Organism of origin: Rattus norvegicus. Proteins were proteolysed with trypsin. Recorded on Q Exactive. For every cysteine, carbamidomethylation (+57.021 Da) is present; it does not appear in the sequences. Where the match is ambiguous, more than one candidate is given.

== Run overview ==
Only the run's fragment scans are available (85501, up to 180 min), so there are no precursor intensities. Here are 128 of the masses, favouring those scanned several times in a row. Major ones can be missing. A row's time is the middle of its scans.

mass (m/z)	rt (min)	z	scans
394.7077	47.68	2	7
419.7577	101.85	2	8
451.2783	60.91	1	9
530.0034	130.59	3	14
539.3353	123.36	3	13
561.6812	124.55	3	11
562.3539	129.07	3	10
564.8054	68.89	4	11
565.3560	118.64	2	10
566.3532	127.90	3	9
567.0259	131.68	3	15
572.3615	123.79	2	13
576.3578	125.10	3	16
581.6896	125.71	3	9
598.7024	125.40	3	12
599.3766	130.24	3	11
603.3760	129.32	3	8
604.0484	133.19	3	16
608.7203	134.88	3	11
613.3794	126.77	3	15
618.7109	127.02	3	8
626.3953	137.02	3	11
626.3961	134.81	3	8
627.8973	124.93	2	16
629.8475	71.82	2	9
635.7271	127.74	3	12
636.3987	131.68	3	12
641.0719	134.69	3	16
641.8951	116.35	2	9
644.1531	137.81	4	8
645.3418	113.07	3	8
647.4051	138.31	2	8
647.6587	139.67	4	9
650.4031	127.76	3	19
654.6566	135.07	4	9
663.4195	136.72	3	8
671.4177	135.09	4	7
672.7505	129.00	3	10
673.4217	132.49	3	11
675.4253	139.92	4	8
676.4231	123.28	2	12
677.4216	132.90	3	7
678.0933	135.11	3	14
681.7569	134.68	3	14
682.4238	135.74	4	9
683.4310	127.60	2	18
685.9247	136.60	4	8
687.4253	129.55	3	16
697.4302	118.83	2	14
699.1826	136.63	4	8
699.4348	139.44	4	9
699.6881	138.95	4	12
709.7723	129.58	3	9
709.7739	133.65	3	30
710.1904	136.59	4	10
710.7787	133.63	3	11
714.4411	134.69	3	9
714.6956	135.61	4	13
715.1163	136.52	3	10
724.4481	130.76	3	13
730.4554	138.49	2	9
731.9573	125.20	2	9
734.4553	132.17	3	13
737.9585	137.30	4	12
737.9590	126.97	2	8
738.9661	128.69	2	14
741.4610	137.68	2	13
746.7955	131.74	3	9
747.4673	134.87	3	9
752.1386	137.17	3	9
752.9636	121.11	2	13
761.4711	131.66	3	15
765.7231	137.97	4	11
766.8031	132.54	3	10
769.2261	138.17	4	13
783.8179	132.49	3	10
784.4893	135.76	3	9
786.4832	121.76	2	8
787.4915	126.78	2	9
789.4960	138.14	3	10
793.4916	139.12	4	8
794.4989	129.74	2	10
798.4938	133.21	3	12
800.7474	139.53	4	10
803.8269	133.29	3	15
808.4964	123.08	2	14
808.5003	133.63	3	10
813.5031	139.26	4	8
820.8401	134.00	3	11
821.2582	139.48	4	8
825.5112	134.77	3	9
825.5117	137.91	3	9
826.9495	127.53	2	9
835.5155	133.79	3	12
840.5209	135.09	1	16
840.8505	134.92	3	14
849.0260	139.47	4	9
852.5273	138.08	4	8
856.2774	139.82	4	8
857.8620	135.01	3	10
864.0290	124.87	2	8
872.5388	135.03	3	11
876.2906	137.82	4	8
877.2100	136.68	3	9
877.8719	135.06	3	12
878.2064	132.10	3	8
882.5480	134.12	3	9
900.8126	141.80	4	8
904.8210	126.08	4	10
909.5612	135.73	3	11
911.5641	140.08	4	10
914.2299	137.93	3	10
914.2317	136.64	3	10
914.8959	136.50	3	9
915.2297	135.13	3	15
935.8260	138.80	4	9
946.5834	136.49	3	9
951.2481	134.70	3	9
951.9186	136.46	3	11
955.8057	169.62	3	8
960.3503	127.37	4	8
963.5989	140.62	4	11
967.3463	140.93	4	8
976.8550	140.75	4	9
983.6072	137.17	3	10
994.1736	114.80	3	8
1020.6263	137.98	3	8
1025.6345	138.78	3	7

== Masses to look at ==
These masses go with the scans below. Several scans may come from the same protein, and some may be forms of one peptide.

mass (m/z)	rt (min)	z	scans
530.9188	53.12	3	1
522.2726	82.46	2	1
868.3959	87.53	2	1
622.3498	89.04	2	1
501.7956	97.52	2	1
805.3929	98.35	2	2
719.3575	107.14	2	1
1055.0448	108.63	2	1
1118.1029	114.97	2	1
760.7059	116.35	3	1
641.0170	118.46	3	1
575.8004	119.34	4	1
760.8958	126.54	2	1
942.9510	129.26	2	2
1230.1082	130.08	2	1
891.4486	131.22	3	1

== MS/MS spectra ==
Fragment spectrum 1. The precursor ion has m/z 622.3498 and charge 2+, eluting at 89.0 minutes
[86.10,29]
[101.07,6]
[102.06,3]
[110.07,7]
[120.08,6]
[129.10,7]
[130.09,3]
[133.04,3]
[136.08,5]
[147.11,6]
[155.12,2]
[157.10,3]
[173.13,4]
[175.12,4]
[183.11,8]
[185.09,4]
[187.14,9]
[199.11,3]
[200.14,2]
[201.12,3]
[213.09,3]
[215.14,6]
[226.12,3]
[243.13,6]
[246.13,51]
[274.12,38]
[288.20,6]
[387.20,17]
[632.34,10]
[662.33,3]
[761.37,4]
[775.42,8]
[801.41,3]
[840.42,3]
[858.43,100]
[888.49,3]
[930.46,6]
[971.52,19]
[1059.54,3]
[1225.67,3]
Proposed peptides:
* QNLILSDEAIK | 75%
Marked peaks: 86.10 = imm L/I | 775.42 = y7 | 129.10 = y1-H2O | 147.11 = y1 | 101.07 = a1 | 888.49 = y8 | 102.06 = imm E | 662.33 = y6 | 130.09 = y1-NH3
Probably mixed in: CLLPEGASELR [z=2] - 175.12 = y1 | 274.12 = b2 | 288.20 = y2 | 387.20 = b3 | 632.34 = y6 | 858.43 = y8 | 971.52 = y9

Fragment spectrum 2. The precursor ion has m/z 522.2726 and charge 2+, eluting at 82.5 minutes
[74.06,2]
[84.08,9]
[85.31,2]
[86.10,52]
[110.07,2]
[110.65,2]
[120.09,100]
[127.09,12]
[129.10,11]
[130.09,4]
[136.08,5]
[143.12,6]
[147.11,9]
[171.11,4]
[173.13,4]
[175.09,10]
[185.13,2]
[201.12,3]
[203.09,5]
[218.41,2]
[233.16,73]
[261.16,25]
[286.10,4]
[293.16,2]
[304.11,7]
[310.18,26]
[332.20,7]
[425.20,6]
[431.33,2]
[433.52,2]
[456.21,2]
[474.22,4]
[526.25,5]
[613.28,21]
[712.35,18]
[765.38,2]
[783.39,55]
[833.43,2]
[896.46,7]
Proposed peptides:
* FLAVSTDYK | 99%
Marked peaks: 233.16 = a2 | 783.39 = y7 | 86.10 = imm L/I | 310.18 = y2 | 261.16 = b2 | 613.28 = y5 | 712.35 = y6 | 129.10 = y1-H2O | 147.11 = y1 | 84.08 = imm K-NH3 | 304.11 = int. STD | 896.46 = y8 | 332.20 = b3 | 425.20 = y3 | 143.12 = int. AV-CO | 136.08 = imm Y | 526.25 = y4 | 171.11 = int. AV | 130.09 = y1-NH3 | 286.10 = int. STD-H2O | 185.13 = int. LA | 765.38 = y7-H2O | 74.06 = imm T

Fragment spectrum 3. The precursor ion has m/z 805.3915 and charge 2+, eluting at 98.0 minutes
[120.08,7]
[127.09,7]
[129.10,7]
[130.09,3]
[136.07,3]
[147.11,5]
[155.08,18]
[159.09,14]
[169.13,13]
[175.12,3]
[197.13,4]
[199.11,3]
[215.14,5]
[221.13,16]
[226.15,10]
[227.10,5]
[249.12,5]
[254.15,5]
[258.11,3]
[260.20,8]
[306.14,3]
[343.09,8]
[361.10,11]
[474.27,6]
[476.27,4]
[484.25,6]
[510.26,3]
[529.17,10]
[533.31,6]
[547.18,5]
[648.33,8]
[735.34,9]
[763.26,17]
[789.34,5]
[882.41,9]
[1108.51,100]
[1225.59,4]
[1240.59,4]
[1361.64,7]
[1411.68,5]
Proposed peptides:
* TFGPVPEFSGDTVEK | 99%
Marked peaks: 1108.51 = y10 | 155.08 = int. GP | 221.13 = a2 | 169.13 = int. PV-CO | 882.41 = y8 | 735.34 = y7 | 648.33 = y6 | 127.09 = int. GP-CO | 129.10 = y1-H2O | 120.08 = imm F | 1361.64 = y13 | 484.25 = b5-H2O | 147.11 = y1 | 249.12 = b2 | 254.15 = int. GPV | 227.10 = int. PE | 476.27 = y4 | 197.13 = int. PV | 199.11 = int. PE-CO | 306.14 = b3 | 130.09 = y1-NH3

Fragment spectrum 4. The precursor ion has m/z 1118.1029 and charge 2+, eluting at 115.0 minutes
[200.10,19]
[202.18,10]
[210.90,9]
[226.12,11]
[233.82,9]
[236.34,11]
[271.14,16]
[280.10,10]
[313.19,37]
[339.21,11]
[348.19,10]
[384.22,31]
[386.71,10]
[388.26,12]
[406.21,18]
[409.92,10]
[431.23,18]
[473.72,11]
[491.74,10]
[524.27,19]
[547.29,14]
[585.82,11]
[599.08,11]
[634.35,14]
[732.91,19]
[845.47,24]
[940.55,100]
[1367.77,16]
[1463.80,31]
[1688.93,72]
Proposed peptides:
* LAQAYPAGPPTLDPINDLQLK | 90%
Marked peaks: 940.55 = y8 | 1688.93 = y16 | 313.19 = b3 | 384.22 = b4 | 1463.80 = y13 | 524.27 = int. PPTLD | 200.10 = int. AQ | 271.14 = int. AQA | 547.29 = b5 | 388.26 = y3 | 226.12 = int. PAG

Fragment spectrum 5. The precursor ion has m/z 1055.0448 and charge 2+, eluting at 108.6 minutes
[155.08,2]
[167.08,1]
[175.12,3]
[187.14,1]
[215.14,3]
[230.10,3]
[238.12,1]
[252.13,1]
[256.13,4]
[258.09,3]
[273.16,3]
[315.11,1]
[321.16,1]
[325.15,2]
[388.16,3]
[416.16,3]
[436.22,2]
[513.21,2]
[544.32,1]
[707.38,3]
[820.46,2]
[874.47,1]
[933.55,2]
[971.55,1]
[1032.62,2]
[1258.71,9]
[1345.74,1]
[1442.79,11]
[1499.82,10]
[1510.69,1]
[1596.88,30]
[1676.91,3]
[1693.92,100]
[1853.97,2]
Proposed peptides:
* TGPCPPGPSPEVIIYQQLR | 99%
Marked peaks: 1693.92 = y15 | 1596.88 = y14 | 1442.79 = y12 | 1499.82 = y13 | 1258.71 = y10 | 256.13 = b3 | 230.10 = int. PC-CO | 258.09 = int. PC | 1676.91 = y15-NH3 | 175.12 = y1 | 707.38 = y5 | 388.16 = a4 | 416.16 = b4 | 933.55 = y7 | 820.46 = y6 | 1032.62 = y8 | 1853.97 = y16 | 513.21 = b5 | 436.22 = int. PPGPS | 155.08 = int. GP | 544.32 = y4 | 238.12 = b3-H2O | 1345.74 = y11 | 315.11 = int. GPC | 252.13 = int. PPG

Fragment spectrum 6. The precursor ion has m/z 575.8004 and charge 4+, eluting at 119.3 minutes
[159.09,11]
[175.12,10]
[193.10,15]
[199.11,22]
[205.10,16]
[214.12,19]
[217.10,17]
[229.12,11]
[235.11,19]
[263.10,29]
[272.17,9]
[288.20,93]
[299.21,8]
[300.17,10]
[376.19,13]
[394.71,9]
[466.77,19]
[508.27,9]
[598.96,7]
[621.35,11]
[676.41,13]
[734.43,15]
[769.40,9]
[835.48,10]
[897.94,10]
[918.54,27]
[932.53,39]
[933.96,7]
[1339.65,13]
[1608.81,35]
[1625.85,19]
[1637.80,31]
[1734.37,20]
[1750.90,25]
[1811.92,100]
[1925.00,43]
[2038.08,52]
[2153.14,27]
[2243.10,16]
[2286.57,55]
Proposed peptides:
* FDLLWLIQDRPDRDNDLR | 90%
Marked peaks: 1811.92 = y14 | 288.20 = y2 | 2038.08 = y16 | 1925.00 = y15 | 1608.81 = y13-NH3 | 263.10 = b2 | 2153.14 = y17 | 1625.85 = y13 | 235.11 = a2 | 376.19 = b3 | 229.12 = int. DL | 159.09 = imm W | 300.17 = int. LW | 175.12 = y1 | 897.94 = y14-NH3++ | 394.71 = y6++ | 272.17 = int. LW-CO

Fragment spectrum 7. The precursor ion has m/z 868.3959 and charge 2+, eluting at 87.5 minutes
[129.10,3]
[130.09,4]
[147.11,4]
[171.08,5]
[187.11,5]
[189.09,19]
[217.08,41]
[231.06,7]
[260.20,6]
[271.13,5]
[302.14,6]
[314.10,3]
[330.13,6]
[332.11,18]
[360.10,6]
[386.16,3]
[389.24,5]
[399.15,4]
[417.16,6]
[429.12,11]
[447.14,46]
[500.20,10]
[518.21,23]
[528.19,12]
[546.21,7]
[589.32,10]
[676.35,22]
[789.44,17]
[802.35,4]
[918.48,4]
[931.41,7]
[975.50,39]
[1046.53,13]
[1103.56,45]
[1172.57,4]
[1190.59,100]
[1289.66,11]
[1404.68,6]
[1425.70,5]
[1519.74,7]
Proposed peptides:
* SEDDVSGAGELSAEELK | 99%
Marked peaks: 1190.59 = y12 | 447.14 = b4 | 1103.56 = y11 | 217.08 = b2 | 975.50 = y9 | 518.21 = a5 | 676.35 = y6 | 189.09 = a2 | 332.11 = b3 | 789.44 = y7 | 1046.53 = y10 | 528.19 = b5-H2O | 1289.66 = y13 | 429.12 = b4-H2O | 589.32 = y5 | 231.06 = int. DD | 546.21 = b5 | 417.16 = int. DDVS | 1404.68 = y14 | 302.14 = int. DVS | 360.10 = int. EDD | 330.13 = int. DDV | 260.20 = y2 | 187.11 = int. VS | 389.24 = y3 | 918.48 = y8 | 147.11 = y1 | 130.09 = y1-NH3 | 1172.57 = y12-H2O | 314.10 = b3-H2O | 129.10 = y1-H2O

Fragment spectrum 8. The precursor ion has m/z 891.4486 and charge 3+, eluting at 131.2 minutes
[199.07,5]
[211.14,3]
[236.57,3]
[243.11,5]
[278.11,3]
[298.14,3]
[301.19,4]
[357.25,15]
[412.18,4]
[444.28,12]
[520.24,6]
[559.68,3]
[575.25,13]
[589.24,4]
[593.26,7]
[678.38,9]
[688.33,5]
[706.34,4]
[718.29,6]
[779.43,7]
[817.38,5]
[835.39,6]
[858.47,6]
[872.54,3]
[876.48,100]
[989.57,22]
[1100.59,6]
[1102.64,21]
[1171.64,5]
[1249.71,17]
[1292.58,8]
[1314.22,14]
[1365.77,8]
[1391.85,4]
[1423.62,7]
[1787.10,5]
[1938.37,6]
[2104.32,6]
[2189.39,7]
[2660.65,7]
Proposed peptides:
* ESVNYLESQQNMFLIPTSFSPLK | 99%
Marked peaks: 876.48 = y8 | 989.57 = y9 | 1102.64 = y10 | 1249.71 = y11 | 357.25 = y3 | 575.25 = b5-H2O | 444.28 = y4 | 678.38 = y6 | 1292.58 = b11 | 593.26 = b5 | 1423.62 = b12 | 779.43 = y7 | 520.24 = int. NYLE | 835.39 = b7 | 858.47 = y8-H2O | 817.38 = b7-H2O | 688.33 = b6-H2O | 243.11 = int. QN | 199.07 = b2-H2O | 706.34 = b6 | 412.18 = b4-H2O | 298.14 = b3-H2O | 211.14 = int. IP | 278.11 = int. NY

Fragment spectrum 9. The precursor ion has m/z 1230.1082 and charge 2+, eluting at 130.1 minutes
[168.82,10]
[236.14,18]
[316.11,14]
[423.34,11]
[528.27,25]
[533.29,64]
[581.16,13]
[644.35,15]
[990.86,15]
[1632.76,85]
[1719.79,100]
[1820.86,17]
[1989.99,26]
Proposed peptides:
* LVEEGIVSPNDLDLVMSDGLGMR | 60%
Marked peaks: 1719.79 = y16 | 1632.76 = y15 | 533.29 = y5 | 528.27 = b5 | 316.11 = int. EEG

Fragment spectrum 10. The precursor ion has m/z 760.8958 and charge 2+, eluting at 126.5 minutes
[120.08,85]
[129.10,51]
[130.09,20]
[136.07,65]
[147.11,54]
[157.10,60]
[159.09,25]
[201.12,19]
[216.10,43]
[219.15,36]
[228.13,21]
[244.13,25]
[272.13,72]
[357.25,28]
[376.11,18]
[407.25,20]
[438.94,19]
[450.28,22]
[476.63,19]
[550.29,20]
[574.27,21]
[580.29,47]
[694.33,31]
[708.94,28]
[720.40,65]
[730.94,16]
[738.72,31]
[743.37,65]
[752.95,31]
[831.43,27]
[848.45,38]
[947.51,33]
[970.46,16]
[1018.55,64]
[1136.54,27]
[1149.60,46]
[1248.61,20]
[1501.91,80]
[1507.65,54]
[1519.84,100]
Proposed peptides:
* [Carbamyl]-LSQMAVQGLQQFK | 70%
Marked peaks: 120.08 = imm F | 720.40 = y6 | 1018.55 = y9 | 157.10 = b1 | 147.11 = y1 | 129.10 = a1 | 1149.60 = y10 | 848.45 = y7 | 947.51 = y8 | 831.43 = y7-NH3 | 244.13 = b2 | 574.27 = b5 | 130.09 = y1-NH3 | 550.29 = y4

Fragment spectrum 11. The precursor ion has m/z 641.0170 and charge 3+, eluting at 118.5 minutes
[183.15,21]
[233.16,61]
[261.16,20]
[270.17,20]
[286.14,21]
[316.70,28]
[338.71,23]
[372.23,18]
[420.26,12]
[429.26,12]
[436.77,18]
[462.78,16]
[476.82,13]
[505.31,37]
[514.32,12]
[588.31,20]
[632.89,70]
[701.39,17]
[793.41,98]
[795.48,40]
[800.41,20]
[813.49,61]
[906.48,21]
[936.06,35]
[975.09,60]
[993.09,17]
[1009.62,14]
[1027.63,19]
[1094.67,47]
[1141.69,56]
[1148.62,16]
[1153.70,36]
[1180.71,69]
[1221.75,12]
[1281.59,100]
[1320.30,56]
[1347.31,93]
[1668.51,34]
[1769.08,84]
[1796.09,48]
Proposed peptides:
* LFADVVQELLPEYKEK | 90%
Marked peaks: 793.41 = y6 | 233.16 = a2 | 906.48 = y7 | 261.16 = b2 | 1148.62 = y9

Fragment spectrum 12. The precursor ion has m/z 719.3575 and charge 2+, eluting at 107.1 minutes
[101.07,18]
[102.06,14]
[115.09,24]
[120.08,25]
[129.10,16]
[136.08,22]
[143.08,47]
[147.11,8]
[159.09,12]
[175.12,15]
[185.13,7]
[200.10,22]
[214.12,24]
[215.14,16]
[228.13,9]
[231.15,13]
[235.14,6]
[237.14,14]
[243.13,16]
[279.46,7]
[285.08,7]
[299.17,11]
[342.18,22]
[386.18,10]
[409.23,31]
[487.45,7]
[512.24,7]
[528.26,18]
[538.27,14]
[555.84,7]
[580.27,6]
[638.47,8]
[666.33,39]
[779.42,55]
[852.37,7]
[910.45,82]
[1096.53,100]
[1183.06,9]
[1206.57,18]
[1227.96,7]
Proposed peptides:
* [Carbamyl]-VAQWMIQEPHR | 90%
Marked peaks: 1096.53 = y8 | 910.45 = y7 | 779.42 = y6 | 143.08 = b1 | 666.33 = y5 | 409.23 = y3 | 115.09 = a1 | 214.12 = b2 | 342.18 = b3 | 200.10 = int. AQ | 101.07 = imm Q | 528.26 = b4 | 1206.57 = y9-H2O | 175.12 = y1 | 102.06 = imm E | 538.27 = y4 | 159.09 = imm W | 386.18 = int. AQW

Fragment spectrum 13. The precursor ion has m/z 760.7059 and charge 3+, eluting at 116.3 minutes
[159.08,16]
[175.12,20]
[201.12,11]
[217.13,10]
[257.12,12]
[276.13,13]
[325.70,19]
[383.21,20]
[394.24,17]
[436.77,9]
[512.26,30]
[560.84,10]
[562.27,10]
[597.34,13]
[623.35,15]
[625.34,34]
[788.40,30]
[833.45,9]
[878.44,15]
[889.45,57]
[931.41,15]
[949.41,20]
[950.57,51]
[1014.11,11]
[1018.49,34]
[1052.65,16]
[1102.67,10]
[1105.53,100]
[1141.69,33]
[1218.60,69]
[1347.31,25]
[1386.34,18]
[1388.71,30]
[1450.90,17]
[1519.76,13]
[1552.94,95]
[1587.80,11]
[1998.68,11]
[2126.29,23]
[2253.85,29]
Proposed peptides:
* TGFQQMAQGLLSETYLEAHR | 99%
Marked peaks: 1105.53 = y9 | 1218.60 = y10 | 889.45 = y7 | 1018.49 = y8 | 625.34 = y5 | 512.26 = y4 | 788.40 = y6 | 1388.71 = y12 | 383.21 = y3 | 949.41 = b9 | 175.12 = y1 | 159.08 = b2 | 931.41 = b9-H2O | 276.13 = int. FQ | 257.12 = int. QQ | 1587.80 = y14 | 201.12 = int. LS | 562.27 = b5

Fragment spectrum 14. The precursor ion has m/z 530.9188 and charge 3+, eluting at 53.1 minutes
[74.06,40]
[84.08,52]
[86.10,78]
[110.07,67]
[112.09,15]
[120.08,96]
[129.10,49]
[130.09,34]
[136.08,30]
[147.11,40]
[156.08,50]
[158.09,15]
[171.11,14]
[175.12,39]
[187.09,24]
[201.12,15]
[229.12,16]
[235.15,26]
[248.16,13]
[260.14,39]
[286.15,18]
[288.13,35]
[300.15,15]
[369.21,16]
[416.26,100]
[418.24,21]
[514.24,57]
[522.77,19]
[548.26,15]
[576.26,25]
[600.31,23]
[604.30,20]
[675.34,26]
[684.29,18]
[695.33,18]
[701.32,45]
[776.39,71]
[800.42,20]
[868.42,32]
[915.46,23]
Proposed peptides:
* RTGCTFPEKPNFH | 90%
Marked peaks: 120.08 = imm F | 110.07 = imm H | 514.24 = y4 | 84.08 = imm K-NH3 | 156.08 = y1 | 74.06 = imm T | 868.42 = y7 | 576.26 = b5 | 158.09 = b3++ | 548.26 = a5 | 112.09 = imm R-NH3

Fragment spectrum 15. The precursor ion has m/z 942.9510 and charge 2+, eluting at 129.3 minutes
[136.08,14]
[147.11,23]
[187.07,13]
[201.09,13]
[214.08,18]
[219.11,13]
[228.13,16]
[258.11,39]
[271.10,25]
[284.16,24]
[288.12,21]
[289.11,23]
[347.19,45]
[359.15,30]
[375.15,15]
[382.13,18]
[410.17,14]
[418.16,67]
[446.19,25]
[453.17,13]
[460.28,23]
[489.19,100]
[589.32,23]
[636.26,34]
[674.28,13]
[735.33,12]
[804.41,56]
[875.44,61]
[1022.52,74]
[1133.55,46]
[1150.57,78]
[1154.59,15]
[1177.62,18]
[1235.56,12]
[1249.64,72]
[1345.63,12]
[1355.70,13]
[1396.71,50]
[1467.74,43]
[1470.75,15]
Proposed peptides:
* [Carbamyl]-STGEAFVQFASQEIAEK | 90%
Marked peaks: 489.19 = b5 | 1150.57 = y10 | 1022.52 = y9 | 1249.64 = y11 | 418.16 = b4 | 875.44 = y8 | 804.41 = y7 | 1396.71 = y12 | 1133.55 = y10-NH3 | 347.19 = y3 | 1467.74 = y13 | 258.11 = int. QE | 636.26 = b6 | 359.15 = int. TGEA | 271.10 = b3-H2O | 460.28 = y4 | 589.32 = y5 | 147.11 = y1 | 289.11 = b3 | 288.12 = int. TGE | 214.08 = b2-H2O | 228.13 = int. VQ | 201.09 = int. EA | 187.07 = int. GE | 219.11 = int. AF | 735.33 = b7

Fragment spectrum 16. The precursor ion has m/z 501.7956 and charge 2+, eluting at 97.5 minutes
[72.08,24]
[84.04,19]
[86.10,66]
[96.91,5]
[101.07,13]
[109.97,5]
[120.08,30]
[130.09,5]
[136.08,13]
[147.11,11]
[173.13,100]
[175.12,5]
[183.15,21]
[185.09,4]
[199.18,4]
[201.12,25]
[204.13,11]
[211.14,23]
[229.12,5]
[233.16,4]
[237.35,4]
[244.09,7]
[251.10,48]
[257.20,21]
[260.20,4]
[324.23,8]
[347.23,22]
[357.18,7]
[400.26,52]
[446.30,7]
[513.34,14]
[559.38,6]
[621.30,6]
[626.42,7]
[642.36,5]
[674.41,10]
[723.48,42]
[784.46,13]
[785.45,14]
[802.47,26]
Proposed peptides:
* SIQDLVSLK | 99%
Marked peaks: 173.13 = a2 | 86.10 = imm L/I | 802.47 = y7 | 201.12 = b2 | 72.08 = imm V | 347.23 = y3 | 84.04 = imm Q-NH3 | 785.45 = y7-NH3 | 784.46 = y7-H2O | 101.07 = imm Q | 147.11 = y1 | 674.41 = y6 | 446.30 = y4 | 244.09 = int. QD | 357.18 = int. IQD | 559.38 = y5 | 229.12 = int. DL | 130.09 = y1-NH3 | 260.20 = y2

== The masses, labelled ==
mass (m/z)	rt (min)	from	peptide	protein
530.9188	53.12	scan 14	RTGCTFPEKPNFH	a variant or close relative of Adk
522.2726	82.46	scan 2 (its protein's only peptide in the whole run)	FLAVSTDYK	Ndufa4l2 (rests on one peptide)
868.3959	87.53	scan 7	SEDDVSGAGELSAEELK	Mcm7
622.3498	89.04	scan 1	QNLILSDEAIK (uncertain)	Mia3, if the peptide is right
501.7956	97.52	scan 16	SIQDLVSLK	Sec63
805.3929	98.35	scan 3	TFGPVPEFSGDTVEK	Cryl1
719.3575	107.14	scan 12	[Carbamyl]-VAQWMIQEPHR	Adk
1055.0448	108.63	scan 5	TGPCPPGPSPEVIIYQQLR	Ptgr1
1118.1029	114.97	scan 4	LAQAYPAGPPTLDPINDLQLK	Skic2
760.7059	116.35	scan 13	TGFQQMAQGLLSETYLEAHR	Mcm7
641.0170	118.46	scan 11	LFADVVQELLPEYKEK	Mcm7
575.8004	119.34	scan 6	FDLLWLIQDRPDRDNDLR	Mcm7
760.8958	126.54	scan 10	[Carbamyl]-LSQMAVQGLQQFK (uncertain)	Sec63, if the peptide is right
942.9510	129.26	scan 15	[Carbamyl]-STGEAFVQFASQEIAEK	Hnrnph1 (or a close relative)
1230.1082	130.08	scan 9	LVEEGIVSPNDLDLVMSDGLGMR (uncertain)	Cryl1, if the peptide is right
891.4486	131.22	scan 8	ESVNYLESQQNMFLIPTSFSPLK	Nipsnap3b

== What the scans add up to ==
- Scans 6, 7, 11 and 13: 4 peptides of DNA replication licensing factor MCM7 (Mcm7, A6KSS8). These scans cover residues 76-91, 283-302, 309-325 and 515-532 of its 719 residues.
- Scans 12 and 14: 2 peptides of Adenosine kinase (Adk, Q64640) or of its close relatives.